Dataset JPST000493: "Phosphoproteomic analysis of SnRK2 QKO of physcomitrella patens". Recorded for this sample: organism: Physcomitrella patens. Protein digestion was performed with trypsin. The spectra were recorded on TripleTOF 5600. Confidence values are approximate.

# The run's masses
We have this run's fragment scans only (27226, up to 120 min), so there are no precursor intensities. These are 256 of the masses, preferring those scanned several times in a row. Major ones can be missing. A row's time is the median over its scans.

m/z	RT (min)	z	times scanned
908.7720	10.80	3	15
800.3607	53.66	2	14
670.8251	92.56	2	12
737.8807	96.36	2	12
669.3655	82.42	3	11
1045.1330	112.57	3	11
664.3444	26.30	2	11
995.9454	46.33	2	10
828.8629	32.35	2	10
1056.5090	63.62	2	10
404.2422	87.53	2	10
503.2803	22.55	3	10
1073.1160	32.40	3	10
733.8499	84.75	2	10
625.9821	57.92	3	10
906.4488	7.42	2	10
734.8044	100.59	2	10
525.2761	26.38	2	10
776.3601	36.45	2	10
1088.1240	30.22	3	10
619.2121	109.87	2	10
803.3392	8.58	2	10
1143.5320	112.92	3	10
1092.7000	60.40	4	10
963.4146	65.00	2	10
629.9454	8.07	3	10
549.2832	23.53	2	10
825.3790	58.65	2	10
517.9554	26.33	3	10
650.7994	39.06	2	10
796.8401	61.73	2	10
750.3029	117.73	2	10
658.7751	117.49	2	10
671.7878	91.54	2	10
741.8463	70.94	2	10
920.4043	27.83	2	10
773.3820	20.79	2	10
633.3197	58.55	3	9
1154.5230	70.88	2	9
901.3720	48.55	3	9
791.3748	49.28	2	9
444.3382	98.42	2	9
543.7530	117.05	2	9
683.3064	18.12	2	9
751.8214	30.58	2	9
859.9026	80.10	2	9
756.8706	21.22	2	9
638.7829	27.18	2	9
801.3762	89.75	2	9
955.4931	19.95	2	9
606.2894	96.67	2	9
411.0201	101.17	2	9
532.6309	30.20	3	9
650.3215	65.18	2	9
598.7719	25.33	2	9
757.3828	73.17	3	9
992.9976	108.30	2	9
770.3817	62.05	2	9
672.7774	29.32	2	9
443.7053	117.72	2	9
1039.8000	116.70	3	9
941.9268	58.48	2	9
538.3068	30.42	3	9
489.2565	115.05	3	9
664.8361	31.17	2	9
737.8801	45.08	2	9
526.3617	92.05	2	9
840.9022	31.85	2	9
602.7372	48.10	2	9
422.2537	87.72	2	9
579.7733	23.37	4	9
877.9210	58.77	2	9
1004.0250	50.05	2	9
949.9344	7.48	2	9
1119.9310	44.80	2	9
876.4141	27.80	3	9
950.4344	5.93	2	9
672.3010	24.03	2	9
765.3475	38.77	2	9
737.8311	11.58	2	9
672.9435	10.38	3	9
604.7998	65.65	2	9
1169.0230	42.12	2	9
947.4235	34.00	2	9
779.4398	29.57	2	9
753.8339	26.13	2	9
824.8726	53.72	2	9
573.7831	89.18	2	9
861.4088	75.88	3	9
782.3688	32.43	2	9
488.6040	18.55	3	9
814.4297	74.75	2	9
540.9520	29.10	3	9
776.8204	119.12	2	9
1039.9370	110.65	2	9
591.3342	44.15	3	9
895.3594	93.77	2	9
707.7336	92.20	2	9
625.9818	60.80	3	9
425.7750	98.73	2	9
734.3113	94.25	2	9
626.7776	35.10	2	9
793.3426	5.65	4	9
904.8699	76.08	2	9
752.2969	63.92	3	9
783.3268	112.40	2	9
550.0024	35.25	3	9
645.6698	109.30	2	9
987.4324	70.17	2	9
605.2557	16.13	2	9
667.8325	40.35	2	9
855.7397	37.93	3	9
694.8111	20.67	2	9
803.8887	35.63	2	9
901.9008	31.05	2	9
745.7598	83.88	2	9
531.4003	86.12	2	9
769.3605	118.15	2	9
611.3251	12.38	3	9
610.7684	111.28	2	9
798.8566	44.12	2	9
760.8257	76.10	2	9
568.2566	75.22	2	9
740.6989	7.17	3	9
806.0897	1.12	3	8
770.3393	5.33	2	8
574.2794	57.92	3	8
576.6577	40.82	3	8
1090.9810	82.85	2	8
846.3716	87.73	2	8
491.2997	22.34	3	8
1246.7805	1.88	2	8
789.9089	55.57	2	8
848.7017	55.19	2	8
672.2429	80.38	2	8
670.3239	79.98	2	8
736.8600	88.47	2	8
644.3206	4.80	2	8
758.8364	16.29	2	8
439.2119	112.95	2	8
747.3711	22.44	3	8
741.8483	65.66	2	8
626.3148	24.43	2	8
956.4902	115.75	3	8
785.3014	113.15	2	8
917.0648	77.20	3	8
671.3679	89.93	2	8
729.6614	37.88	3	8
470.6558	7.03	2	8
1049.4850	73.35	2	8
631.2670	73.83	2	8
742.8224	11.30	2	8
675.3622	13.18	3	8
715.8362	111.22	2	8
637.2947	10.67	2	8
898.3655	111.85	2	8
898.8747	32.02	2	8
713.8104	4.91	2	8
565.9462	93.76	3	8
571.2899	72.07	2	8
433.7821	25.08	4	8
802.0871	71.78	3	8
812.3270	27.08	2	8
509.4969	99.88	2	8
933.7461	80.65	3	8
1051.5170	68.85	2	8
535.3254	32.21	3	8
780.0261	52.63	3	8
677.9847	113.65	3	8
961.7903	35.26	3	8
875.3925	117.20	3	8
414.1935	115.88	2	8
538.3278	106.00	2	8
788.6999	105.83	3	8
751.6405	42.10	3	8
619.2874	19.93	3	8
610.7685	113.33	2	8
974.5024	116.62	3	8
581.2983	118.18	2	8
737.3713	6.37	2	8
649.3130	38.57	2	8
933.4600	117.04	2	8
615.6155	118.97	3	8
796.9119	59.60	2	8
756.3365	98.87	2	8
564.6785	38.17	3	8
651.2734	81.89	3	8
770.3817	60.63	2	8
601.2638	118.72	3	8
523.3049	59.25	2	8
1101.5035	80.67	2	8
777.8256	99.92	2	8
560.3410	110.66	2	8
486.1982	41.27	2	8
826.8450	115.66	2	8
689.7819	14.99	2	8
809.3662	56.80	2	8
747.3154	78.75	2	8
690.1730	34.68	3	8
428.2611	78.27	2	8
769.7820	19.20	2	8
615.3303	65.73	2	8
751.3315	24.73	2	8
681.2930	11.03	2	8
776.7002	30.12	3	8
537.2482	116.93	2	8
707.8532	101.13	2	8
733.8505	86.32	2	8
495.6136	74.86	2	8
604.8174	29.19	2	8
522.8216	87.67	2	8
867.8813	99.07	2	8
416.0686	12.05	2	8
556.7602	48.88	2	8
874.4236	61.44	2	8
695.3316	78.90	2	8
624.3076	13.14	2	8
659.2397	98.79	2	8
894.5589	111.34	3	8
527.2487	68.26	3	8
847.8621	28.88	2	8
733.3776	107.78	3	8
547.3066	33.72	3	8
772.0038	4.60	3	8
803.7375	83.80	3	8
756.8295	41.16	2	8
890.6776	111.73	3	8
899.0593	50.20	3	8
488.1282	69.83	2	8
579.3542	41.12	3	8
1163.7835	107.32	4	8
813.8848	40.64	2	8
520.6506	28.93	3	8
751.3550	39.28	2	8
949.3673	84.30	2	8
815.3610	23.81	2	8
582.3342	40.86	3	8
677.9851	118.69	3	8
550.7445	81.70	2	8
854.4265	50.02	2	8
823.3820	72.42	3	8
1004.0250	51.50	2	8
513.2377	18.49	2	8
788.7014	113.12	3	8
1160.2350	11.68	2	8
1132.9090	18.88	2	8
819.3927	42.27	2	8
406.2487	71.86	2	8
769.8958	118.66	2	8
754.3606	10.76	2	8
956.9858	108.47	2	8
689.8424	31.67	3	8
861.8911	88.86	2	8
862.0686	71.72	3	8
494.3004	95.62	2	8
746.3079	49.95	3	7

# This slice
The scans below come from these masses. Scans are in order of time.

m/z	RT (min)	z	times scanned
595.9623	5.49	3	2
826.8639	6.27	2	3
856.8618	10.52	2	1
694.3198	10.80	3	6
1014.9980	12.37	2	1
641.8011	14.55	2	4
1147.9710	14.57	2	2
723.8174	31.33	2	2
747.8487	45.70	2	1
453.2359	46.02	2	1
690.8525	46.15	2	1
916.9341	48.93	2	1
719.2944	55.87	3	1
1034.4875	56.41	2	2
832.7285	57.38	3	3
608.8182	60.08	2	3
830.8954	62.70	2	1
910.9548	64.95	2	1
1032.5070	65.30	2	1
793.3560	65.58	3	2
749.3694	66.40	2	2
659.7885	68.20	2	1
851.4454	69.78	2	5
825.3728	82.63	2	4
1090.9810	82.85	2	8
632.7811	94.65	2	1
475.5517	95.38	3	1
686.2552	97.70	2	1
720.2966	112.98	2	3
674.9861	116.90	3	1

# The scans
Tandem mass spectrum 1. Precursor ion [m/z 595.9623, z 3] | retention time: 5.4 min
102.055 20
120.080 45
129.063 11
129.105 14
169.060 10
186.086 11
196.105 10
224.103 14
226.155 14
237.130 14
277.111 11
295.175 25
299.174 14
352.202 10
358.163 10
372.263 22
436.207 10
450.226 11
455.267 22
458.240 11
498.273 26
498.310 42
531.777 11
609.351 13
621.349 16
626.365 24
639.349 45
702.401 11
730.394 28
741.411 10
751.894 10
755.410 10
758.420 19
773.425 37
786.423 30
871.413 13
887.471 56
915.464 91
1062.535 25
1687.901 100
Best hit: GQIRPSFEFQGS(ph)PKK
Estimated confidence: 0.99
Annotated peaks: 102.06 -> imm. E, 120.08 -> imm. F, 169.06 -> b2-NH3, 186.09 -> b2, 226.16 -> internal PK, 299.17 -> b3, 372.26 -> y3, 436.21 -> y7²⁺, 455.27 -> b4, 458.24 -> b8²⁺, 498.31 -> y5-H3PO4, 531.78 -> b9²⁺, 621.35 -> b6-H2O, 626.37 -> y6-H3PO4, 639.35 -> b6, 773.43 -> y7-H3PO4, 786.42 -> b7, 871.41 -> y7, 887.47 -> a8, 915.46 -> b8, 1062.54 -> b9

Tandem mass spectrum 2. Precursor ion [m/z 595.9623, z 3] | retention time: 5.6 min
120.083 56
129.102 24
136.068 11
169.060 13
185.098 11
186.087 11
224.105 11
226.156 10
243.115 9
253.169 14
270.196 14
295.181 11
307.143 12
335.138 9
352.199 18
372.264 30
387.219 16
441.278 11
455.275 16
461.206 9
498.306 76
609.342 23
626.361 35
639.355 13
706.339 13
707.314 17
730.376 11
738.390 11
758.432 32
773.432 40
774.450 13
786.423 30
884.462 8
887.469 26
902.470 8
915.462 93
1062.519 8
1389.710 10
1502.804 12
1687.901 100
Same precursor as scan 1 and at about the same time. Shared peaks include that scan's b2, b4, b6, b7, b8, b9 and y3.
Best hit: GQIRPSFEFQGS(ph)PKK
Estimated confidence: 0.99
Annotated peaks: 120.08 -> imm. F, 129.10 -> y1-H2O, 169.06 -> b2-NH3, 186.09 -> b2, 226.16 -> internal PK, 372.26 -> y3, 387.22 -> y7-H3PO4²⁺, 441.28 -> y4-H3PO4, 455.28 -> b4, 498.31 -> y5-H3PO4, 626.36 -> y6-H3PO4, 639.36 -> b6, 706.34 -> y6-H2O, 707.31 -> y6-NH3, 758.43 -> a7, 773.43 -> y7-H3PO4, 786.42 -> b7, 887.47 -> a8, 902.47 -> y8-H3PO4, 915.46 -> b8, 1062.52 -> b9, 1389.71 -> y12-H3PO4, 1502.80 -> y13-H3PO4

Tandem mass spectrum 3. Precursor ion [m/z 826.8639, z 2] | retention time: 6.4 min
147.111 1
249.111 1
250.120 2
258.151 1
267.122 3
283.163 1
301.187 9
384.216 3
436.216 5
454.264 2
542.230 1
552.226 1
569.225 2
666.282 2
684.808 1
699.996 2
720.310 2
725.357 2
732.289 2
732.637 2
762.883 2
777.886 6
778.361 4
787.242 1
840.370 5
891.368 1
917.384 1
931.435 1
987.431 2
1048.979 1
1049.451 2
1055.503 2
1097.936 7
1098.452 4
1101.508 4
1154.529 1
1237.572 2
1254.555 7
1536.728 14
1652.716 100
Best hit: PPSTVQDDFPST(ph)PGK
Estimated confidence: 0.75
Also possible: PPSTVQDDFPS(ph)TPGK (0.15)
Same sequence; the site is what is uncertain.
Annotated peaks (top candidate): 147.11 -> y1, 301.19 -> y3, 384.22 -> y4-H3PO4, 569.23 -> y5, 666.28 -> y6, 725.36 -> b7, 777.89 -> parent-H3PO4²⁺, 840.37 -> b8, 987.43 -> b9, 1254.56 -> b12-H3PO4, 1652.72 -> parent

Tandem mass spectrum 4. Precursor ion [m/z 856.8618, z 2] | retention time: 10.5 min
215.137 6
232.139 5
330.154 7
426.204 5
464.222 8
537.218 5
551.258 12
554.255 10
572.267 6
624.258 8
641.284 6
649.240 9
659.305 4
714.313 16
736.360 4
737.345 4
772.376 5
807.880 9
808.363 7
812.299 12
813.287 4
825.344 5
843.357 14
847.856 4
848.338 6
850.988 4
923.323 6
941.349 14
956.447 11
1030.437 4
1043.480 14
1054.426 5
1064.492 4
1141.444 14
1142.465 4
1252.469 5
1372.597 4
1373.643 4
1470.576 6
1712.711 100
Best hit: ELSNQSIEYSYS(ph)GR
Estimated confidence: 0.95
Also possible: ELSNQSIEYS(ph)YSGR (0.05)
Same sequence; the site is what is uncertain.
Annotated peaks (top candidate): 215.14 -> a2, 232.14 -> y2, 426.20 -> b4-H2O, 464.22 -> y4-H3PO4, 551.26 -> y5-H3PO4, 554.26 -> b5-H2O, 572.27 -> b5, 641.28 -> b6-H2O, 649.24 -> y5, 659.31 -> b6, 714.31 -> y6-H3PO4, 772.38 -> b7, 807.88 -> parent-H3PO4²⁺, 812.30 -> y6, 843.36 -> y7-H3PO4, 847.86 -> parent-H2O²⁺, 848.34 -> parent-NH3²⁺, 923.32 -> y7-H2O, 941.35 -> y7, 956.45 -> y8-H3PO4, 1043.48 -> y9-H3PO4, 1054.43 -> y8, 1064.49 -> b9, 1141.44 -> y9, 1252.47 -> y10-NH3, 1372.60 -> y12-H3PO4, 1470.58 -> y12, 1712.71 -> parent

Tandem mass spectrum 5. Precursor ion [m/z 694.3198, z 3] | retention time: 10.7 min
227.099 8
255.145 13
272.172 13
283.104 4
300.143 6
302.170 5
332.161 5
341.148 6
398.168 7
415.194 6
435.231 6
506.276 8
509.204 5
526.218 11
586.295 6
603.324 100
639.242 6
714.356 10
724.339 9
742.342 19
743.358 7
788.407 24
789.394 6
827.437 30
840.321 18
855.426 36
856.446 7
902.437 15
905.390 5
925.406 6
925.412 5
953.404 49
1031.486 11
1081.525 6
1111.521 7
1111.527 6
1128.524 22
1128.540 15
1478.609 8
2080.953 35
Best hit: SDS(ph)RLSNLPENGQPAYPR
Estimated confidence: 0.55
Also possible: S(ph)DSRLSNLPENGQPAYPR (0.40)
Same sequence; the site is what is uncertain.
Annotated peaks (top candidate): 255.15 -> y2-NH3, 272.17 -> y2, 302.17 -> y5²⁺, 332.16 -> internal PAY, 398.17 -> internal PENG, 435.23 -> y3, 506.28 -> y4, 586.30 -> y5-NH3, 603.32 -> y5, 639.24 -> b5, 714.36 -> y6-NH3, 742.34 -> b7-H3PO4, 788.41 -> y7, 840.32 -> b7, 855.43 -> b8-H3PO4, 856.45 -> y15²⁺, 902.44 -> y8, 905.39 -> b16²⁺, 925.41 -> a8, 953.40 -> b8, 1031.49 -> y9, 1081.53 -> b10-H3PO4, 1111.52 -> y10-NH3, 1128.54 -> y10, 1478.61 -> b13

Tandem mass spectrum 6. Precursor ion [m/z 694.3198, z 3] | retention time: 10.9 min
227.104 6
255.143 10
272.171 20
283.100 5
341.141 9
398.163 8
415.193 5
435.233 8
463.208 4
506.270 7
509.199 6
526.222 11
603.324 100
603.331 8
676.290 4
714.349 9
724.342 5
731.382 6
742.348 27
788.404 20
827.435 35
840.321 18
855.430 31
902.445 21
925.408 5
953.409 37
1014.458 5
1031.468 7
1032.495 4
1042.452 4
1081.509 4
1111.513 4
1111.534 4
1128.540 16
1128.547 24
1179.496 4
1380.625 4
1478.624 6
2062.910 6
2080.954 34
Best hit: SDS(ph)RLSNLPENGQPAYPR
Estimated confidence: 0.40
Also possible: S(ph)DSRLSNLPENGQPAYPR (0.35); SDSRLS(ph)NLPENGQPAYPR (0.20)
Same sequence; the site is what is uncertain.
Annotated peaks (top candidate): 227.10 -> internal PE, 255.14 -> y2-NH3, 272.17 -> y2, 398.16 -> internal PENG, 435.23 -> y3, 506.27 -> y4, 526.22 -> internal PENGQ, 603.32 -> y5, 714.35 -> y6-NH3, 731.38 -> y6, 742.35 -> b7-H3PO4, 788.40 -> y7, 840.32 -> b7, 855.43 -> b8-H3PO4, 902.45 -> y8, 925.41 -> a8, 953.41 -> b8, 1014.46 -> y9-NH3, 1111.51 -> y10-NH3, 1128.54 -> y10, 1179.50 -> b10, 1478.62 -> b13

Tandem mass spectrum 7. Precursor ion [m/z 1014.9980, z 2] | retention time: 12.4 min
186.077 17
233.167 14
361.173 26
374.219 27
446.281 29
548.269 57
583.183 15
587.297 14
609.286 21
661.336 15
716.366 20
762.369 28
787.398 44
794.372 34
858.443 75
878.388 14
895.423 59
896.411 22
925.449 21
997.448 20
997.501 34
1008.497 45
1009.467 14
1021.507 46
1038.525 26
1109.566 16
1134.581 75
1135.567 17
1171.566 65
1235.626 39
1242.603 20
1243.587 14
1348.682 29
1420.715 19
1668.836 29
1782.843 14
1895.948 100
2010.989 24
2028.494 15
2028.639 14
Best hit: FLATDPAAAYITGQTFNID
Estimated confidence: 0.99
Annotated peaks: 233.17 -> a2, 361.17 -> y3, 548.27 -> b5, 609.29 -> y5, 716.37 -> b7, 787.40 -> b8, 794.37 -> y7, 858.44 -> b9, 878.39 -> y8-NH3, 895.42 -> y8, 1008.50 -> y9, 1021.51 -> b10, 1134.58 -> b11, 1171.57 -> y10, 1235.63 -> b12, 1242.60 -> y11, 1420.72 -> b14, 1668.84 -> b16, 1782.84 -> b17, 1895.95 -> b18

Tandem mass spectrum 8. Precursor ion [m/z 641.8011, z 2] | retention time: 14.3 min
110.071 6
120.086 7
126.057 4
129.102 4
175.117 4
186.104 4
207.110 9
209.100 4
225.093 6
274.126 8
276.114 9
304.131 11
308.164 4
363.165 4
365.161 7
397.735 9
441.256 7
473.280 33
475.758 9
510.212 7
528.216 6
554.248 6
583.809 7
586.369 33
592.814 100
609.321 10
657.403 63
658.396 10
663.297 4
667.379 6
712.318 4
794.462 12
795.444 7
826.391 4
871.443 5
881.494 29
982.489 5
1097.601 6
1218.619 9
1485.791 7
Best hit: SFS(ph)SHALGQLR
Estimated confidence: 0.80
Also possible: S(ph)FSSHALGQLR (0.20)
Same sequence; the site is what is uncertain.
Annotated peaks (top candidate): 110.07 -> imm. H, 175.12 -> y1, 207.11 -> a2, 304.13 -> b3-H3PO4, 397.74 -> y7²⁺, 441.26 -> y8²⁺, 473.28 -> y4, 475.76 -> y9-H3PO4²⁺, 528.22 -> b5-H3PO4, 586.37 -> y5, 592.81 -> parent-H3PO4²⁺, 657.40 -> y6, 794.46 -> y7, 881.49 -> y8, 1097.60 -> y10-H3PO4

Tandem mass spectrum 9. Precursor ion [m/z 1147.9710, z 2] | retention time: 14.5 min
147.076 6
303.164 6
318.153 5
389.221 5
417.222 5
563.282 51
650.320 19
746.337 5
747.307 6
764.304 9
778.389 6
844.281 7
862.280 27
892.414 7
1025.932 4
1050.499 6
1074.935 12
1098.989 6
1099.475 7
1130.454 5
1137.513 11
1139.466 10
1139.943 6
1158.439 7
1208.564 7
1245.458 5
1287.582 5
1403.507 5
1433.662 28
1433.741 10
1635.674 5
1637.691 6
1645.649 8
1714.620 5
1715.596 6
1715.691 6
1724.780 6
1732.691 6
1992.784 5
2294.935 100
Best hit: QQSFS(ph)GM(ox)PQASSANQSPYGVQ
Estimated confidence: 0.60
Also possible: QQS(ph)FSGM(ox)PQASSANQSPYGVQ (0.40)
Same sequence; the site is what is uncertain.
Annotated peaks (top candidate): 147.08 -> y1, 303.16 -> y3, 563.28 -> y5, 650.32 -> y6, 764.30 -> b7-H3PO4, 844.28 -> b7-H2O, 862.28 -> b7, 892.41 -> y8, 1050.50 -> y10, 1098.99 -> parent-H3PO4²⁺, 1137.51 -> y11, 1139.47 -> parent-NH3²⁺, 1158.44 -> b10, 1208.56 -> y12, 1245.46 -> b11, 1403.51 -> b13, 1433.66 -> y14, 1637.69 -> y16, 1645.65 -> b15, 1714.62 -> b16-H2O, 1732.69 -> b16, 1992.78 -> b18, 2294.94 -> parent

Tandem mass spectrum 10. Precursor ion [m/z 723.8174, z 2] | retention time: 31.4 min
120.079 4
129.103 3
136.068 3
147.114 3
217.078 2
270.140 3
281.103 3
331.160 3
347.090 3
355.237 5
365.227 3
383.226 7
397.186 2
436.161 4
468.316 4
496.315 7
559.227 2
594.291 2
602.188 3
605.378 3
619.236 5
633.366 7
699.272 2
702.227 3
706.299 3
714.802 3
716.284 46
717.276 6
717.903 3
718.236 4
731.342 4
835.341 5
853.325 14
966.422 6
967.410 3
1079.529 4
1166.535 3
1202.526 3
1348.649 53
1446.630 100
Best hit: unidentified

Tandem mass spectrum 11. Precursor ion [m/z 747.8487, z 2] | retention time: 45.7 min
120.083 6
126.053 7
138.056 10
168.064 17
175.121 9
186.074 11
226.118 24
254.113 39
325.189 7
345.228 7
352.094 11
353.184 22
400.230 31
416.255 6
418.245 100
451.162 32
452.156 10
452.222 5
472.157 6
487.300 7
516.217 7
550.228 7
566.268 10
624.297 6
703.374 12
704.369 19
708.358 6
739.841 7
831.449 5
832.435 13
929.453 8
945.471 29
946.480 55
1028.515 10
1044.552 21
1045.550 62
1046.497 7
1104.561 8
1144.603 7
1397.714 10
Best hit: (ac)-AS(ph)AVVNQSEAAAVR
Estimated confidence: 0.99
Annotated peaks: 175.12 -> y1, 254.11 -> b3-H3PO4, 345.23 -> y3, 352.09 -> b3, 353.18 -> b4-H3PO4, 416.26 -> y4, 451.16 -> b4, 487.30 -> y5, 550.23 -> b5, 703.37 -> y7, 831.45 -> y8, 945.47 -> y9, 1044.55 -> y10

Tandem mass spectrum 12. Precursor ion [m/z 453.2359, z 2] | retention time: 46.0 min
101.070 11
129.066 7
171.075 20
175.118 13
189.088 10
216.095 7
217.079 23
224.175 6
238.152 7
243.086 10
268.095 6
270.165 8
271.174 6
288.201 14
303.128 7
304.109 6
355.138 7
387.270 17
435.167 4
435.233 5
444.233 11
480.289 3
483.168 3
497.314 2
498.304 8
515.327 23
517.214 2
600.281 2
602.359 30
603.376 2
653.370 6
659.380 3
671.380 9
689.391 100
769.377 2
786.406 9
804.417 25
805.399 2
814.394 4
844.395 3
Best hit: TDSSQVLR
Estimated confidence: 0.99
Annotated peaks: 101.07 -> imm. Q, 175.12 -> y1, 189.09 -> a2, 216.10 -> internal SQ, 217.08 -> b2, 271.17 -> y2-NH3, 288.20 -> y2, 303.13 -> internal SSQ, 304.11 -> b3, 387.27 -> y3, 444.23 -> parent-H2O²⁺, 497.31 -> y4-H2O, 498.30 -> y4-NH3, 515.33 -> y4, 602.36 -> y5, 671.38 -> y6-H2O, 689.39 -> y6, 786.41 -> y7-H2O, 804.42 -> y7

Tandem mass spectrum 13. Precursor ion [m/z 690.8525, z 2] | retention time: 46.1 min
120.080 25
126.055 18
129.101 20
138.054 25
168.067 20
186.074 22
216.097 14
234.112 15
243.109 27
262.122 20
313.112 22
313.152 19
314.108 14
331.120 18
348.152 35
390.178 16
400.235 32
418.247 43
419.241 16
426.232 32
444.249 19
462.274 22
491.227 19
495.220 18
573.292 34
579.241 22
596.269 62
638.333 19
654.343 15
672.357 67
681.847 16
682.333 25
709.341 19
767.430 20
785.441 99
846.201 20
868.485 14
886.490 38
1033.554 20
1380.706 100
Best hit: DSKLEVITFNQS
Estimated confidence: 0.99
Annotated peaks: 120.08 -> imm. F, 216.10 -> y2-H2O, 234.11 -> y2, 243.11 -> internal NQ, 313.15 -> b3-H2O, 348.15 -> y3, 390.18 -> internal FNQ, 426.23 -> b4-H2O, 444.25 -> b4, 491.23 -> internal TFNQ, 495.22 -> y4, 573.29 -> b5, 579.24 -> y5-NH3, 596.27 -> y5, 638.33 -> b11²⁺, 654.34 -> b6-H2O, 672.36 -> b6, 681.85 -> parent-H2O²⁺, 767.43 -> b7-H2O, 785.44 -> b7, 868.49 -> b8-H2O, 886.49 -> b8, 1033.55 -> b9, 1380.71 -> parent

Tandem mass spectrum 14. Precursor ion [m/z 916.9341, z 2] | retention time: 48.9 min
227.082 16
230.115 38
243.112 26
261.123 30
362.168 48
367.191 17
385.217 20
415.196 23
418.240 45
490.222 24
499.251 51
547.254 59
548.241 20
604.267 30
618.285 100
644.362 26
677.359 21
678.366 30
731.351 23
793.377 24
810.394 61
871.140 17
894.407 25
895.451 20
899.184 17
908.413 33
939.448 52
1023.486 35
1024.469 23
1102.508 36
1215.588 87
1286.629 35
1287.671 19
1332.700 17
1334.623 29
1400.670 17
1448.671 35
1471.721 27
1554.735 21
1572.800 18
Best hit: ELAANPDVEYIAGGATQN
Estimated confidence: 0.99
Annotated peaks: 230.12 -> internal TQ, 261.12 -> y2, 362.17 -> y3, 367.19 -> b4-H2O, 415.20 -> y4-H2O, 490.22 -> y5, 499.25 -> b5, 547.25 -> y6, 618.29 -> y7, 793.38 -> b8-NH3, 810.39 -> b8, 908.41 -> parent-NH3²⁺, 939.45 -> b9, 1023.49 -> y10, 1102.51 -> b10, 1215.59 -> b11, 1286.63 -> b12, 1334.62 -> y13, 1400.67 -> b14, 1448.67 -> y14, 1471.72 -> b15, 1554.74 -> b16-H2O

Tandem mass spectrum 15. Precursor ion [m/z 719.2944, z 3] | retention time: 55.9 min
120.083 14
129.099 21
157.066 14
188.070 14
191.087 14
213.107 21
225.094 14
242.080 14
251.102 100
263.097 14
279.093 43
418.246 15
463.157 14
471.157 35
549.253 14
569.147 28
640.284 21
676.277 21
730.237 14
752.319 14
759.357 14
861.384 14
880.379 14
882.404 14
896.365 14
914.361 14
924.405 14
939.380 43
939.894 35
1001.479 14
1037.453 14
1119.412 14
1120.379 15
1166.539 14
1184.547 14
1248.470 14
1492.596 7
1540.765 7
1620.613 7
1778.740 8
Best hit: DYSDGELKEELFC(gsh)M(ox)R
Estimated confidence: 0.25
Also possible: anything else (0.75)
Annotated peaks: 120.08 -> imm. F, 251.10 -> a2, 279.09 -> b2, 640.28 -> b11²⁺, 730.24 -> y3, 939.38 -> y13²⁺, 1037.45 -> b9, 1119.41 -> y6, 1248.47 -> y7

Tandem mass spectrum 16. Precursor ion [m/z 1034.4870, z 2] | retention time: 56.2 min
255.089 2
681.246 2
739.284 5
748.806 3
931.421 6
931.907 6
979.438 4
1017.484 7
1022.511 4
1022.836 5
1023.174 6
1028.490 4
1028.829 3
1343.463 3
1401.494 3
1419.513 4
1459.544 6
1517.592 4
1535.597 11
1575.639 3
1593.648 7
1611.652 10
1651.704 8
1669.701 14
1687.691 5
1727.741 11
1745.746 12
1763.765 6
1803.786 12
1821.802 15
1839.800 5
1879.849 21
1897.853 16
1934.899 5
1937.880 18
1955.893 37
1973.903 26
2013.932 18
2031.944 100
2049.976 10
Best hit: unknown

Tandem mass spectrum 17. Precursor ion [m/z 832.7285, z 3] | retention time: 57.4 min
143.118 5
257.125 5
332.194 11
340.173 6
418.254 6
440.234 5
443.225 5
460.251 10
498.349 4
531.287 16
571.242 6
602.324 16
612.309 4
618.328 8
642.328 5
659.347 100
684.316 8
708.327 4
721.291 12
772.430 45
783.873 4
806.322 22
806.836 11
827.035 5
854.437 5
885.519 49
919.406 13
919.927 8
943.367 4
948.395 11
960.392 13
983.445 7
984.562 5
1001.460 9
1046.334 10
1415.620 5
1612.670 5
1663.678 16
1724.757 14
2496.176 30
Best hit: AVPTNEELM(ox)ESS(ph)QVLLGAAQGQK
Estimated confidence: 0.50
Also possible: AVPTNEELM(ox)ES(ph)SQVLLGAAQGQK (0.40)
Same sequence; the site is what is uncertain.
Annotated peaks (top candidate): 143.12 -> a2, 257.13 -> internal AQG, 332.19 -> y3, 443.23 -> y4-NH3, 460.25 -> y4, 531.29 -> y5, 602.32 -> y6, 612.31 -> b6, 642.33 -> y7-NH3, 659.35 -> y7, 684.32 -> internal PTNEEL, 772.43 -> y8, 854.44 -> b8, 885.52 -> y9, 983.45 -> b9-H2O, 1001.46 -> b9, 1724.76 -> b15, 2496.18 -> parent

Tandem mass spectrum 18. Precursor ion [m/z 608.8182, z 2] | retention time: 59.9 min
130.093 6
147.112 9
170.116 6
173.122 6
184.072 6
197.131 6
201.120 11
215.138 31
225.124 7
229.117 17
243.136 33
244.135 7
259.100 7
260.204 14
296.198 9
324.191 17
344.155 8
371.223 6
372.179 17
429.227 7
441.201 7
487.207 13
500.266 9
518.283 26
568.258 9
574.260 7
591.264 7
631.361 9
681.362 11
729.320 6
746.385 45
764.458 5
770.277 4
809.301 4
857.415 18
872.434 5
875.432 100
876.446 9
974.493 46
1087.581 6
Best hit: ELVEDIEELK
Estimated confidence: 0.99
Annotated peaks: 147.11 -> y1, 201.12 -> internal VE-CO, 215.14 -> a2, 225.12 -> b2-H2O, 229.12 -> internal VE, 243.14 -> b2, 324.19 -> b3-H2O, 371.22 -> y3-H2O, 500.27 -> y4-H2O, 518.28 -> y4, 568.26 -> b5-H2O, 631.36 -> y5, 746.39 -> y6, 857.42 -> y7-H2O, 875.43 -> y7, 974.49 -> y8, 1087.58 -> y9

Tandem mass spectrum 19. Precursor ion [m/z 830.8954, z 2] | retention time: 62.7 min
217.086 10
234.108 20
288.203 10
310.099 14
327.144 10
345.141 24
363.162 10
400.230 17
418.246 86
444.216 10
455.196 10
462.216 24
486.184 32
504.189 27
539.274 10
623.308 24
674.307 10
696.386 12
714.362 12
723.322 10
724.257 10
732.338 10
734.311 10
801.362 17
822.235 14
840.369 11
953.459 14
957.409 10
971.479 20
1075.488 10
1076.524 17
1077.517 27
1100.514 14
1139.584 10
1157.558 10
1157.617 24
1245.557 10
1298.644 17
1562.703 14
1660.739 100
Best hit: EESGTPSLGLEVVETN
Estimated confidence: 0.90
Annotated peaks: 234.11 -> y2, 345.14 -> y3-H2O, 444.22 -> y4-H2O, 462.22 -> y4, 486.18 -> b5-H2O, 504.19 -> b5, 801.36 -> b8, 840.37 -> b9-H2O, 953.46 -> b10-H2O, 971.48 -> b10, 1100.51 -> b11, 1139.58 -> y11-H2O, 1157.62 -> y11, 1298.64 -> b13

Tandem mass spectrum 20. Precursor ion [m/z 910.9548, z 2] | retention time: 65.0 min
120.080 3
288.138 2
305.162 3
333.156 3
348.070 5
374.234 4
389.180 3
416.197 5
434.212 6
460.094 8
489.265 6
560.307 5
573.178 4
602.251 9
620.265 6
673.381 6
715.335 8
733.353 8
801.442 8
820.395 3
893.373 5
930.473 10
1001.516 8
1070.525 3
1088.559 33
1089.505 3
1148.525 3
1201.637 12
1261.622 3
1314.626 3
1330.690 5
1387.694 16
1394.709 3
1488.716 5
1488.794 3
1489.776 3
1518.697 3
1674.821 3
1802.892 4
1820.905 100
Best hit: GGAFTGEISAEQLADAGVK
Estimated confidence: 0.99
Annotated peaks: 120.08 -> imm. F, 305.16 -> a4, 333.16 -> b4, 374.23 -> y4, 416.20 -> b5-H2O, 434.21 -> b5, 489.27 -> y5, 560.31 -> y6, 602.25 -> b7-H2O, 620.27 -> b7, 673.38 -> y7, 715.34 -> b8-H2O, 733.35 -> b8, 801.44 -> y8, 820.40 -> b9, 930.47 -> y9, 1001.52 -> y10, 1088.56 -> y11, 1148.53 -> b12, 1201.64 -> y12, 1261.62 -> b13, 1314.63 -> b14-H2O, 1330.69 -> y13, 1387.69 -> y14, 1518.70 -> b16, 1674.82 -> b18, 1820.91 -> parent

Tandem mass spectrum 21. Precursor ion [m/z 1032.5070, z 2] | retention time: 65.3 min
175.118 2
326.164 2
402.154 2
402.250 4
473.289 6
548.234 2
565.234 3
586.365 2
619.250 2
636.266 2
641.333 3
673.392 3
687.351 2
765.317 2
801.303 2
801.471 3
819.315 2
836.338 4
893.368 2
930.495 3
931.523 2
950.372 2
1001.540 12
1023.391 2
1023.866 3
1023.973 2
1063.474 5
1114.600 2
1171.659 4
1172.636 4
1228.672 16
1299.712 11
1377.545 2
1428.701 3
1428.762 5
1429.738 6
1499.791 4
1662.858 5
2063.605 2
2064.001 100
Best hit: SNEAYAEAGGIAEQSIAQVR
Estimated confidence: 0.99
Annotated peaks: 175.12 -> y1, 402.25 -> y3, 473.29 -> y4, 565.23 -> b5, 586.37 -> y5, 619.25 -> b6-NH3, 636.27 -> b6, 673.39 -> y6, 765.32 -> b7, 801.47 -> y7, 819.32 -> b8-NH3, 836.34 -> b8, 893.37 -> b9, 930.50 -> y8, 950.37 -> b10, 1001.54 -> y9, 1023.97 -> parent-NH3²⁺, 1063.47 -> b11, 1114.60 -> y10, 1171.66 -> y11, 1228.67 -> y12, 1299.71 -> y13, 1428.76 -> y14, 1499.79 -> y15, 1662.86 -> y16, 2064.00 -> parent

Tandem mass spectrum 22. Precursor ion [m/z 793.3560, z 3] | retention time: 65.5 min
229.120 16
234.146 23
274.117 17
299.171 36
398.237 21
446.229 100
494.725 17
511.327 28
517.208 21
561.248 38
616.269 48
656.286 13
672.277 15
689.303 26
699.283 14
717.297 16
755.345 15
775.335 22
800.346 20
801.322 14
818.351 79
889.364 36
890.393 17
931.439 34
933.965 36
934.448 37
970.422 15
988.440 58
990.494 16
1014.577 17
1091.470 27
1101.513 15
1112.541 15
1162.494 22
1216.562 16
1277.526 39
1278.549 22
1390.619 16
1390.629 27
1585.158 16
Best hit: LC(cam)DQVSDAVLDAC(cam)LEQDPDSK
Estimated confidence: 0.90
Also possible: IC(cam)DQVSDAVLDAC(cam)LEQDPDSK (0.05)
These differ only by I and L, which have the same mass.
Annotated peaks (top candidate): 229.12 -> internal LD, 234.15 -> y2, 274.12 -> b2, 446.23 -> y4, 517.21 -> b4, 561.25 -> y5, 616.27 -> b5, 672.28 -> y6-NH3, 689.30 -> y6, 800.35 -> y7-H2O, 801.32 -> b7-NH3, 818.35 -> y7, 889.36 -> b8, 931.44 -> y8, 970.42 -> b9-H2O, 988.44 -> b9, 1091.47 -> y9, 1101.51 -> b10, 1162.49 -> y10, 1216.56 -> b11, 1277.53 -> y11, 1390.62 -> y12

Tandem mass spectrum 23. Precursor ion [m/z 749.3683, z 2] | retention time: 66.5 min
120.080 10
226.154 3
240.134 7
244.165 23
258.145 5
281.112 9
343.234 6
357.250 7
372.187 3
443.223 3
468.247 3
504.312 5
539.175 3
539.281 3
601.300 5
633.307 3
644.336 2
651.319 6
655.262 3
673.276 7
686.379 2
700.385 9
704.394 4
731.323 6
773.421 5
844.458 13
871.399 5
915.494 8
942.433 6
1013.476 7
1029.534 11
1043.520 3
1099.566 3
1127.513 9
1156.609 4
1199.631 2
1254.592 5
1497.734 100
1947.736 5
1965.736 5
Best hit: ISGLNAAS(ph)AEFLPK
Estimated confidence: 0.99
Annotated peaks: 120.08 -> imm. F, 226.15 -> y2-H2O, 240.13 -> b3-H2O, 244.17 -> y2, 258.15 -> b3, 357.25 -> y3, 372.19 -> internal SGLN, 468.25 -> b5-NH3, 504.31 -> y4, 539.28 -> b6-NH3, 686.38 -> y6-H2O, 700.39 -> parent-H3PO4²⁺, 704.39 -> y6, 773.42 -> y7-H3PO4, 844.46 -> y8-H3PO4, 871.40 -> y7, 915.49 -> y9-H3PO4, 942.43 -> y8, 1013.48 -> y9, 1029.53 -> y10-H3PO4, 1043.52 -> b11-H3PO4, 1127.51 -> y10, 1156.61 -> b12-H3PO4, 1199.63 -> y12-H3PO4, 1254.59 -> b12, 1497.73 -> parent

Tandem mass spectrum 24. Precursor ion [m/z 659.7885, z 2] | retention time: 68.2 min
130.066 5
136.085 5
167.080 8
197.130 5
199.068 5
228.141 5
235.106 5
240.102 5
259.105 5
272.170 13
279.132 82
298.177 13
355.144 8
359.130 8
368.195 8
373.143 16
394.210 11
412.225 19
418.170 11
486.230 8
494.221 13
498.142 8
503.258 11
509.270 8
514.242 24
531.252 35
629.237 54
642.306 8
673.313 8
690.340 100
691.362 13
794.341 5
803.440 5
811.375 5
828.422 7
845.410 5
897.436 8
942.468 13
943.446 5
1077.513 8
Best hit: SFS(ph)NIPVTNPY
Estimated confidence: 0.90
Also possible: S(ph)FSNIPVTNPY (0.05)
Same sequence; the site is what is uncertain.
Annotated peaks (top candidate): 235.11 -> b2, 279.13 -> y2, 418.17 -> b4-H3PO4, 494.22 -> y4, 509.27 -> internal PVTNP, 531.25 -> b5-H3PO4, 673.31 -> y6-NH3, 690.34 -> y6, 828.42 -> b8-H3PO4, 942.47 -> b9-H3PO4

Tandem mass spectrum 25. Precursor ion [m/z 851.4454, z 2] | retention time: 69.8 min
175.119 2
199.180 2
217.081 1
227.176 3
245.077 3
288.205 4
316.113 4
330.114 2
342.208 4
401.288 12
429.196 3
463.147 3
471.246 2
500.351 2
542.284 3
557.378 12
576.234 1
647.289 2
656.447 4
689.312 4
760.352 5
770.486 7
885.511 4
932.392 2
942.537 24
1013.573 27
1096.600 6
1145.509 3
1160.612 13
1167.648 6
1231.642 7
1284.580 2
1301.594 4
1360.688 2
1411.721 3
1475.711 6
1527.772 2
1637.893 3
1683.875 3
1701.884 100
Best hit: LLDEAM(ox)AGDNVGVLLR
Estimated confidence: 0.99
Annotated peaks: 175.12 -> y1, 199.18 -> a2, 217.08 -> internal DE-CO, 227.18 -> b2, 245.08 -> internal DE, 288.21 -> y2, 316.11 -> internal DEA, 342.21 -> b3, 401.29 -> y3, 429.20 -> internal LDEA, 463.15 -> internal DEAM(ox), 471.25 -> b4, 500.35 -> y4, 542.28 -> b5, 557.38 -> y5, 656.45 -> y6, 689.31 -> b6, 760.35 -> b7, 770.49 -> y7, 885.51 -> y8, 932.39 -> b9, 942.54 -> y9, 1013.57 -> y10, 1145.51 -> b11, 1160.61 -> y11, 1167.65 -> y12-CH4SO, 1231.64 -> y12, 1284.58 -> b13-NH3, 1301.59 -> b13, 1360.69 -> y13, 1411.72 -> y14-CH4SO, 1475.71 -> y14, 1527.77 -> b15, 1701.88 -> parent

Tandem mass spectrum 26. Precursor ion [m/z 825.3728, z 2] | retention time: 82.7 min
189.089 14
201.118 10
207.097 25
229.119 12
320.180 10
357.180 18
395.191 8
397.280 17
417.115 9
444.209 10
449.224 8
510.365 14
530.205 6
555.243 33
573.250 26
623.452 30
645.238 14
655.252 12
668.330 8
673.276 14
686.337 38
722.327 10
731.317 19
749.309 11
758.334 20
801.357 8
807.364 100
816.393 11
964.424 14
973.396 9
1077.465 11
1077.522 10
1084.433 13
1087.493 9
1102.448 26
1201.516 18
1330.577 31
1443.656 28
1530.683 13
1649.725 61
Best hit: DLQSEIDDGEVEIST
Estimated confidence: 0.99
Annotated peaks: 189.09 -> y2-H2O, 207.10 -> y2, 229.12 -> b2, 320.18 -> y3, 357.18 -> b3, 444.21 -> b4, 449.22 -> y4, 555.24 -> b5-H2O, 573.25 -> b5, 668.33 -> b6-H2O, 686.34 -> b6, 801.36 -> b7, 964.42 -> y9, 973.40 -> b9, 1084.43 -> b10-H2O, 1102.45 -> b10, 1201.52 -> b11, 1330.58 -> b12, 1443.66 -> b13, 1530.68 -> b14

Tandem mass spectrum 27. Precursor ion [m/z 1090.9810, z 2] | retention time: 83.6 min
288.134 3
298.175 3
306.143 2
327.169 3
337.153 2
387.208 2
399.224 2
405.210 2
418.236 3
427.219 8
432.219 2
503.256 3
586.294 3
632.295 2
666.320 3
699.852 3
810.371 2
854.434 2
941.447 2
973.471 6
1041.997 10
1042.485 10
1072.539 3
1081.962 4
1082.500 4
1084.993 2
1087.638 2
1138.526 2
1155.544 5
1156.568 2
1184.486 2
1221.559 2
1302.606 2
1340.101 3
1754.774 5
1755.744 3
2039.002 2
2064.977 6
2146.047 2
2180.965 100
Best hit: PSLEPSTS(ph)FPTFGSYAGNNK
Estimated confidence: 0.35
Also possible: PSLEPS(ph)TSFPTFGSYAGNNK (0.30); PSLEPST(ph)SFPTFGSYAGNNK (0.25)
Same sequence; the site is what is uncertain.
Annotated peaks (top candidate): 288.13 -> internal TFG-H2O, 298.18 -> b3, 306.14 -> internal TFG, 399.22 -> a4, 427.22 -> b4, 432.22 -> y4, 503.26 -> y5, 666.32 -> y6, 810.37 -> y8, 1042.00 -> parent-H3PO4²⁺, 1081.96 -> parent-H2O²⁺, 1138.53 -> y11-NH3, 1155.54 -> y11, 1302.61 -> y12

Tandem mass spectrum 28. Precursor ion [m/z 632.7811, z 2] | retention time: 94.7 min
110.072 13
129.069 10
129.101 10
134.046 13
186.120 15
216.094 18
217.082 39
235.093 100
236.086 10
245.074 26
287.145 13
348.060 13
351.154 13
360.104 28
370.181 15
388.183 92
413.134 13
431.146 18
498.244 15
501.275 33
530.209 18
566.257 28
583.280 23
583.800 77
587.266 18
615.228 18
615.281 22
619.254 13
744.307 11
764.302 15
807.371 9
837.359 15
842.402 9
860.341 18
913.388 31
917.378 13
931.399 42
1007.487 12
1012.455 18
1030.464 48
Best hit: TSQAIDEDAVTD
Estimated confidence: 0.80
Also possible: anything else (0.20)
Annotated peaks: 134.05 -> y1, 217.08 -> y2-H2O, 235.09 -> y2, 360.10 -> internal DED, 388.18 -> b4, 501.28 -> b5, 764.30 -> y7, 913.39 -> b9-H2O, 931.40 -> b9, 1012.46 -> b10-H2O, 1030.46 -> b10

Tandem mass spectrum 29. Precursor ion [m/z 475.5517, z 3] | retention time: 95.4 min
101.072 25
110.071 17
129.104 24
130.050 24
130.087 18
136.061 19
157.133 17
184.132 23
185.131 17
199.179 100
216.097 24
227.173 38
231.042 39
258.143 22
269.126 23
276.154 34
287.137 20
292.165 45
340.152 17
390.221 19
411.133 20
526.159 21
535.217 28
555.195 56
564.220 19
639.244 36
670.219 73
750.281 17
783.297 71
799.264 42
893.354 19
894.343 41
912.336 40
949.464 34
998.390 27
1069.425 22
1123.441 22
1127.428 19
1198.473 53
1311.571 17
Best hit: IIASQLDC(gsh)EK
Estimated confidence: 0.90
Annotated peaks: 101.07 -> imm. Q, 129.10 -> y1-H2O, 130.09 -> y1-NH3, 199.18 -> a2, 227.17 -> b2, 258.14 -> y2-H2O, 269.13 -> internal ASQ-H2O, 276.15 -> y2, 287.14 -> internal ASQ, 564.22 -> y7²⁺, 799.26 -> y4, 894.34 -> y5-H2O, 912.34 -> y5, 1127.43 -> y7, 1198.47 -> y8, 1311.57 -> y9

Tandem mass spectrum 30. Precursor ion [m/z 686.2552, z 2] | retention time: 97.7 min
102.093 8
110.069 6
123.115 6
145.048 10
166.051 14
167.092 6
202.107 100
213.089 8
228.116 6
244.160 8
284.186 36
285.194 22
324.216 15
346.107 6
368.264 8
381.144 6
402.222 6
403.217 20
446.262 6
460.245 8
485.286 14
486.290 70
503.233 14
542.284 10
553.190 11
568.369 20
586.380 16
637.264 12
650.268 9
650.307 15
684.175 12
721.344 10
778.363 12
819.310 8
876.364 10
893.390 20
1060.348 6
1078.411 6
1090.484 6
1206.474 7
Best hit: RNYS(ph)FAGDSQM(ox)
Estimated confidence: 0.99
Annotated peaks: 166.05 -> y1, 381.14 -> y3, 503.23 -> b4-H3PO4, 553.19 -> y5, 637.26 -> parent-H3PO4²⁺, 650.31 -> b5-H3PO4, 721.34 -> b6-H3PO4, 778.36 -> b7-H3PO4, 819.31 -> b6, 893.39 -> b8-H3PO4, 1078.41 -> b9, 1206.47 -> b10

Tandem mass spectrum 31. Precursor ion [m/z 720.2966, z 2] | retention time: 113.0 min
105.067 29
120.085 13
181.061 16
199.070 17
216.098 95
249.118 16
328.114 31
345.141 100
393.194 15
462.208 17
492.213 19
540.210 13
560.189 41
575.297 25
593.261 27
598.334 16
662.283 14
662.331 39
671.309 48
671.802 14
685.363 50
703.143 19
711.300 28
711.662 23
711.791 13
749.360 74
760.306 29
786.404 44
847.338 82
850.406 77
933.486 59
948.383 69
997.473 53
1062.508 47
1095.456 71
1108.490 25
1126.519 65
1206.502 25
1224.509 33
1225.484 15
Best hit: SQEFTSSIS(ph)M(ox)AR
Estimated confidence: 0.99
Annotated peaks: 199.07 -> b2-NH3, 216.10 -> b2, 328.11 -> b3-NH3, 345.14 -> b3, 393.19 -> y3, 462.21 -> y4-H3PO4, 492.21 -> b4, 560.19 -> y4, 575.30 -> y5-H3PO4, 593.26 -> b5, 662.28 -> b6-H2O, 662.33 -> y6-H3PO4, 671.31 -> parent-H3PO4²⁺, 711.30 -> parent-H2O²⁺, 711.79 -> parent-NH3²⁺, 749.36 -> y7-H3PO4, 760.31 -> y6, 847.34 -> y7, 850.41 -> y8-H3PO4, 948.38 -> y8, 997.47 -> y9-H3PO4, 1095.46 -> y9, 1126.52 -> y10-H3PO4, 1206.50 -> y10-H2O, 1224.51 -> y10

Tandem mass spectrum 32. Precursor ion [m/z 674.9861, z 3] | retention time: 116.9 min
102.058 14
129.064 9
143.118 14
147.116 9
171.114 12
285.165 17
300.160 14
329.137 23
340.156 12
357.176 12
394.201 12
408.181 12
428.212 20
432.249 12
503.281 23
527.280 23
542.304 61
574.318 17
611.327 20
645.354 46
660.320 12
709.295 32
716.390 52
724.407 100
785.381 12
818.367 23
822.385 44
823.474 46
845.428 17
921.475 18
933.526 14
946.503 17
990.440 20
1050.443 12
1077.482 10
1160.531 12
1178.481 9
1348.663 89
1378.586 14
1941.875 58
Best hit: IYHVM(ox)SNESTEAAAAVADK
Estimated confidence: 0.99
Annotated peaks: 357.18 -> internal AVAD, 432.25 -> y4, 503.28 -> y5, 574.32 -> y6, 645.35 -> y7, 660.32 -> b5, 716.39 -> y8, 845.43 -> y9, 990.44 -> b8, 1077.48 -> b9, 1378.59 -> b12

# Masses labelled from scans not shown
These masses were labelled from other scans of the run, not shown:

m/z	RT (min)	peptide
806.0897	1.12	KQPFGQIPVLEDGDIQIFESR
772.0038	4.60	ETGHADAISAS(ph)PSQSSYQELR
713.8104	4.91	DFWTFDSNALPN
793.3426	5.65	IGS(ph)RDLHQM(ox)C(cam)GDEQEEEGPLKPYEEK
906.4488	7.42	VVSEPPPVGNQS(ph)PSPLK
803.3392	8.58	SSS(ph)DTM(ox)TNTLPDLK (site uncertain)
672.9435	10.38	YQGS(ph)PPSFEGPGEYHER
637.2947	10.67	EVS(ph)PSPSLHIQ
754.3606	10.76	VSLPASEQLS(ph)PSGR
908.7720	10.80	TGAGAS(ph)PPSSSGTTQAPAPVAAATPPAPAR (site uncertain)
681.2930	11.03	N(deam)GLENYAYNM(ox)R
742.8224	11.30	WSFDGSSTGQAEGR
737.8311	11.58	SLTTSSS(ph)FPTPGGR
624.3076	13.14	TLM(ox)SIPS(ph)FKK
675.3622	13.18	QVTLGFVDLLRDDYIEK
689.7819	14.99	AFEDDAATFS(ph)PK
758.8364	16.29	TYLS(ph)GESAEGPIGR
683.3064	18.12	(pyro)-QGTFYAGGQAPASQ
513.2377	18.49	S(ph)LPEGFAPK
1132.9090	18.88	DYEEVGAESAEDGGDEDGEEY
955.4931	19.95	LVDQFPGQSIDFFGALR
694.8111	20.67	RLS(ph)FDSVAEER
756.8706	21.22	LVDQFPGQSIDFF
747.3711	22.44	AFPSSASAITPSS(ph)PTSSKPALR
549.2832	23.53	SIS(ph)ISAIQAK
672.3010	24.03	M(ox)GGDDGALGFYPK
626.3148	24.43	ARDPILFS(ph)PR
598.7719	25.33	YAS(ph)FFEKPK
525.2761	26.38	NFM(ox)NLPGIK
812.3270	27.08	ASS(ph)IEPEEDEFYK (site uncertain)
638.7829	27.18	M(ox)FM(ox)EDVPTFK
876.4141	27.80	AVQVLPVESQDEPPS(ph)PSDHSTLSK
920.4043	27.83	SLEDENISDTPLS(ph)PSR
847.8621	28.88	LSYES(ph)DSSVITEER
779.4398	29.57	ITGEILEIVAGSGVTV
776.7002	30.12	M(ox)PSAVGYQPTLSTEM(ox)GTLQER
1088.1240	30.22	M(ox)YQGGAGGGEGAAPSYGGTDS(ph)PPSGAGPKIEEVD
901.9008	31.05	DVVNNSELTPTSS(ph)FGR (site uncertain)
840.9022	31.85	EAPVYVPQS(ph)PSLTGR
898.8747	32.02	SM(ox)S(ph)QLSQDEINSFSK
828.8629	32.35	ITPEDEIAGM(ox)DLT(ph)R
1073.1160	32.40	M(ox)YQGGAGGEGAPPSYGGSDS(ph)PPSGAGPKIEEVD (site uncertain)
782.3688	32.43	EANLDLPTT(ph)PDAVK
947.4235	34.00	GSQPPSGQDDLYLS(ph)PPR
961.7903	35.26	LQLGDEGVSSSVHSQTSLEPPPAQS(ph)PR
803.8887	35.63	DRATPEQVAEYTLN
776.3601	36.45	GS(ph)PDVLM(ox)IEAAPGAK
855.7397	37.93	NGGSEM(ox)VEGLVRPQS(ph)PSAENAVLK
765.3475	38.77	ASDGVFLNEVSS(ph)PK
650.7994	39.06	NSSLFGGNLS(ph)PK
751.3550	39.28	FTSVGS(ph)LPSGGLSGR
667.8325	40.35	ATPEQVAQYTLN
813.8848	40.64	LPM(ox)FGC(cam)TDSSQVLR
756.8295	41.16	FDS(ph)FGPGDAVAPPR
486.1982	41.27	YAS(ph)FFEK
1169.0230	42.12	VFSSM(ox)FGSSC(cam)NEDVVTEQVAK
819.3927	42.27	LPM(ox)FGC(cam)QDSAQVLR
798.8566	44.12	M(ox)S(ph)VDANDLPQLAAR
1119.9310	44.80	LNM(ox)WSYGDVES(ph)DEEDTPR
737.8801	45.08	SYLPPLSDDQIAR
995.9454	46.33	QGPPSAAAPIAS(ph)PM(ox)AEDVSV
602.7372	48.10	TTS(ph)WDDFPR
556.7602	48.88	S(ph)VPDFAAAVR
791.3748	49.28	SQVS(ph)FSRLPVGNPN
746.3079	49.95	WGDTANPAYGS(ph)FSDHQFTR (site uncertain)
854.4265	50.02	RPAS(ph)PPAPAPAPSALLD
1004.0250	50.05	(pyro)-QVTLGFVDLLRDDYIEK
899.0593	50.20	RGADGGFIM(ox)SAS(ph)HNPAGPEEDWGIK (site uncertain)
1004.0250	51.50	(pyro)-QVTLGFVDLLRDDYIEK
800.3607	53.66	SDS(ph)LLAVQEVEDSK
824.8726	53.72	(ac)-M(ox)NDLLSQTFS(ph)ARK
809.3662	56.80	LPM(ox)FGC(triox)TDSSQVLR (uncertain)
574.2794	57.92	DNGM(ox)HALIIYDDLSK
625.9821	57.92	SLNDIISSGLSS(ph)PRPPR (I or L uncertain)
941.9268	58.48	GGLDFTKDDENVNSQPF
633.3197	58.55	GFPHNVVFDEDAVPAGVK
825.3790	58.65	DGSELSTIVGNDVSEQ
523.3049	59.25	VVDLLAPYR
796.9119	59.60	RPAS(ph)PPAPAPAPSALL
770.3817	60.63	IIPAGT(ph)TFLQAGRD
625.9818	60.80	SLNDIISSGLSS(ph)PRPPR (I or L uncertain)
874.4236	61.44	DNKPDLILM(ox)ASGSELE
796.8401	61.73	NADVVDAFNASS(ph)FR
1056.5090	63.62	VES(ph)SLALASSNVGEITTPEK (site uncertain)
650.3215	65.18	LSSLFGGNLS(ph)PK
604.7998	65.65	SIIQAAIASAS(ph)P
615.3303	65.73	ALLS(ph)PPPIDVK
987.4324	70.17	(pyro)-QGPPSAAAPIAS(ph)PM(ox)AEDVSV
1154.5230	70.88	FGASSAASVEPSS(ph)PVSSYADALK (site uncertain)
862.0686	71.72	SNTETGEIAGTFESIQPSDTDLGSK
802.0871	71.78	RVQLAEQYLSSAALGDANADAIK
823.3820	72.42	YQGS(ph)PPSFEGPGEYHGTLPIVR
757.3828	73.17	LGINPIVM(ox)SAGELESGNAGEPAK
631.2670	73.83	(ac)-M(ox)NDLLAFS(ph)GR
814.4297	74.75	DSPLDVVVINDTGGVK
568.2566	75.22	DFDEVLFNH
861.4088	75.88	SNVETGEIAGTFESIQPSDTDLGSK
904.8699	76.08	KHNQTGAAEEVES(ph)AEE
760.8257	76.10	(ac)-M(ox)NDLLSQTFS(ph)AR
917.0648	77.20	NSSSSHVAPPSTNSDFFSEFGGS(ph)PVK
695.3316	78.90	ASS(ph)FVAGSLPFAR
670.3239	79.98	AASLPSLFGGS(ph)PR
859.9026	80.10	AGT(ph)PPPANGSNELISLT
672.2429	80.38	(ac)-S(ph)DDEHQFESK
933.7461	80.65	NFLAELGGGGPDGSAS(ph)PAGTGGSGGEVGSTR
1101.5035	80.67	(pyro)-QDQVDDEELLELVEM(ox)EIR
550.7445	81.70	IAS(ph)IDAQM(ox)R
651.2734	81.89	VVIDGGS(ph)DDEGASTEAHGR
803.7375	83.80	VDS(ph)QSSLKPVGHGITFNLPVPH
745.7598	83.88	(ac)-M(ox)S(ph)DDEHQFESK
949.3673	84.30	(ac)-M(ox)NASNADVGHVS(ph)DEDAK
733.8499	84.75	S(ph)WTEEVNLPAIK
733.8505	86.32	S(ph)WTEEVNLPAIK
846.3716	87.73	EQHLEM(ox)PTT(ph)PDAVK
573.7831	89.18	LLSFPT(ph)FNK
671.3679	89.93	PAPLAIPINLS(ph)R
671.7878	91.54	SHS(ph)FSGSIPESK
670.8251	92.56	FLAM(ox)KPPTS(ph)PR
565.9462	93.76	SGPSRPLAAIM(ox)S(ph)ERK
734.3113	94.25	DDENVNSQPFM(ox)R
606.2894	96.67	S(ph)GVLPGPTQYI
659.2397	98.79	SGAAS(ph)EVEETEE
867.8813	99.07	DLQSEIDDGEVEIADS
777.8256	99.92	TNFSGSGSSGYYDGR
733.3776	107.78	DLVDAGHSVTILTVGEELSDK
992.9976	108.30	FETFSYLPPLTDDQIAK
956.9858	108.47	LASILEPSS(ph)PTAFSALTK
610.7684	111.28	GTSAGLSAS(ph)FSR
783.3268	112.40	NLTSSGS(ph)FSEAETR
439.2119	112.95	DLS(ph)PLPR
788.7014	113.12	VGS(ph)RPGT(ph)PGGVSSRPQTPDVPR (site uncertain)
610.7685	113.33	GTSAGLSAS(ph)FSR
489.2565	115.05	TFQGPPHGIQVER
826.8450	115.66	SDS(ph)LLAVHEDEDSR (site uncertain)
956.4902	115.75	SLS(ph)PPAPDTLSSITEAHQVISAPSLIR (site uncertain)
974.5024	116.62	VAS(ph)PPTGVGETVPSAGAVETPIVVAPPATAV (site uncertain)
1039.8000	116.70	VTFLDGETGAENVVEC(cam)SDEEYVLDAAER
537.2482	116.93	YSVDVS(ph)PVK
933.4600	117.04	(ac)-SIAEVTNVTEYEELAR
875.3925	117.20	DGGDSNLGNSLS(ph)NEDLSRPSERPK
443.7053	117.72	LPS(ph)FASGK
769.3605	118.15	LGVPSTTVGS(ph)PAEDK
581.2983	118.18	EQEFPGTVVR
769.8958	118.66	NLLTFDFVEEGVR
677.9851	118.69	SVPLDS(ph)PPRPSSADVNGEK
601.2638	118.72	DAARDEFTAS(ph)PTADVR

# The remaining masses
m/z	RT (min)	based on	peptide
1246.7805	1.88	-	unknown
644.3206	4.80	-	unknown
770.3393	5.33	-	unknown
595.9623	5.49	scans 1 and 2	GQIRPSFEFQGS(ph)PKK
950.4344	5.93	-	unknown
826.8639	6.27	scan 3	PPSTVQDDFPST(ph)PGK (site uncertain)
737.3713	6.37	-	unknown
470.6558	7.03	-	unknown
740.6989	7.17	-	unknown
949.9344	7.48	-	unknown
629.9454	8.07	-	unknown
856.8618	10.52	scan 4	ELSNQSIEYSYS(ph)GR (site uncertain)
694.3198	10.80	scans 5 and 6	SDS(ph)RLSNLPENGQPAYPR (site uncertain)
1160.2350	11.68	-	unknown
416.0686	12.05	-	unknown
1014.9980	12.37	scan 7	FLATDPAAAYITGQTFNID
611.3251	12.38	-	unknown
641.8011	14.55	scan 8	SFS(ph)SHALGQLR (site uncertain)
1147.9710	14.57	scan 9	QQSFS(ph)GM(ox)PQASSANQSPYGVQ (site uncertain)
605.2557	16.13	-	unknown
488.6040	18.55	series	probably an ethoxylated polymer, in a series with steps of C2H4O
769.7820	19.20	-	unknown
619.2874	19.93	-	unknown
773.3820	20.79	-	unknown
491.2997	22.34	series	probably an ethoxylated polymer, in a series with steps of C2H4O
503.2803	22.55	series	probably an ethoxylated polymer, in a series with steps of C2H4O
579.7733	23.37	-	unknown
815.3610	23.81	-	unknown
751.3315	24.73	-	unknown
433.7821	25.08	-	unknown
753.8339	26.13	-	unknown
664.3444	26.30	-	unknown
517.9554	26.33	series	probably an ethoxylated polymer, in a series with steps of C2H4O
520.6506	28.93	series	probably an ethoxylated polymer, in a series with steps of C2H4O
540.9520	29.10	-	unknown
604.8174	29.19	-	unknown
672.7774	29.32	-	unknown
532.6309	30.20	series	probably an ethoxylated polymer, in a series with steps of C2H4O
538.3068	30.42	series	probably an ethoxylated polymer, in a series with steps of C2H4O
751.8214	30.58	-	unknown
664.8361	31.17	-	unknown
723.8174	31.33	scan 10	unknown
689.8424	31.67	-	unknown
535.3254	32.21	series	probably an ethoxylated polymer, in a series with steps of C2H4O
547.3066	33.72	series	probably an ethoxylated polymer, in a series with steps of C2H4O
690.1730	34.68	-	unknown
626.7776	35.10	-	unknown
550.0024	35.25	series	probably an ethoxylated polymer, in a series with steps of C2H4O
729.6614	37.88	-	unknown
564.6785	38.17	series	probably an ethoxylated polymer, in a series with steps of C2H4O
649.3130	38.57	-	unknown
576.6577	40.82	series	probably an ethoxylated polymer, in a series with steps of C2H4O
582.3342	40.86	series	probably an ethoxylated polymer, in a series with steps of C2H4O
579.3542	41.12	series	probably an ethoxylated polymer, in a series with steps of C2H4O
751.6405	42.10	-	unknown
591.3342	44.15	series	probably an ethoxylated polymer, in a series with steps of C2H4O
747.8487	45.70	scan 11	(ac)-AS(ph)AVVNQSEAAAVR
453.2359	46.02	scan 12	TDSSQVLR
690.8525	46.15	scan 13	DSKLEVITFNQS
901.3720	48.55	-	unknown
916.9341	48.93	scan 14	ELAANPDVEYIAGGATQN
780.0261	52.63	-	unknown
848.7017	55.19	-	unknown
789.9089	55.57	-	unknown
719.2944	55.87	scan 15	DYSDGELKEELFC(gsh)M(ox)R (only a guess)
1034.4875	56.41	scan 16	unknown
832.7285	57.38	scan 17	AVPTNEELM(ox)ESS(ph)QVLLGAAQGQK (site uncertain)
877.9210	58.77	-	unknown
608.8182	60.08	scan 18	ELVEDIEELK
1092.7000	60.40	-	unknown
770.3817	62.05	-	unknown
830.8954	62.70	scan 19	EESGTPSLGLEVVETN
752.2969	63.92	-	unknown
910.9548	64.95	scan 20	GGAFTGEISAEQLADAGVK
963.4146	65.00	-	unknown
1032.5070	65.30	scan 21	SNEAYAEAGGIAEQSIAQVR
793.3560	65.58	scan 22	LC(cam)DQVSDAVLDAC(cam)LEQDPDSK
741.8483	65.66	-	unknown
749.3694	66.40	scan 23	ISGLNAAS(ph)AEFLPK
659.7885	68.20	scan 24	SFS(ph)NIPVTNPY (site uncertain)
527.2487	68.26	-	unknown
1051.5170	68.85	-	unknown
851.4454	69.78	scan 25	LLDEAM(ox)AGDNVGVLLR
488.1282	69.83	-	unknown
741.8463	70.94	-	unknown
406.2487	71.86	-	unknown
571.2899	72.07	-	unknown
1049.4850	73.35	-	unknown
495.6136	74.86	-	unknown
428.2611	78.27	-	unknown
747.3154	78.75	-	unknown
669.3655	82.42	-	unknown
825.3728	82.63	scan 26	DLQSEIDDGEVEIST
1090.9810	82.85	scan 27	PSLEPSTS(ph)FPTFGSYAGNNK (site uncertain)
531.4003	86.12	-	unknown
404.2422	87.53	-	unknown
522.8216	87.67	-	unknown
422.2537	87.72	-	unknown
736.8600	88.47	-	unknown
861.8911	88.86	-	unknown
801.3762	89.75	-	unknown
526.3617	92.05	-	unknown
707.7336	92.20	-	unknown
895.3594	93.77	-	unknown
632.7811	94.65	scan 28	TSQAIDEDAVTD (uncertain)
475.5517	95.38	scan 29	IIASQLDC(gsh)EK
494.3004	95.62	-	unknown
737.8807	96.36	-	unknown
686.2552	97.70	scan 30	RNYS(ph)FAGDSQM(ox)
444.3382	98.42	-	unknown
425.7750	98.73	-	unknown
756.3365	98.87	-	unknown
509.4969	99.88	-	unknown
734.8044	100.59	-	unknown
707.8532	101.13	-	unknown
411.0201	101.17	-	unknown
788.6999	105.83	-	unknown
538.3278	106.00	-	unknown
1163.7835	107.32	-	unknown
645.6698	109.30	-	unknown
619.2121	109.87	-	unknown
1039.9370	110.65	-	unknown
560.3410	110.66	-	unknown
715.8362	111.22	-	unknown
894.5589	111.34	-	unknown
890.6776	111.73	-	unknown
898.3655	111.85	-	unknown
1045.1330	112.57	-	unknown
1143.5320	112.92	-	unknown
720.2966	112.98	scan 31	SQEFTSSIS(ph)M(ox)AR
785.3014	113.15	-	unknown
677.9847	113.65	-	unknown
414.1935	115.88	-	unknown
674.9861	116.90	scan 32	IYHVM(ox)SNESTEAAAAVADK
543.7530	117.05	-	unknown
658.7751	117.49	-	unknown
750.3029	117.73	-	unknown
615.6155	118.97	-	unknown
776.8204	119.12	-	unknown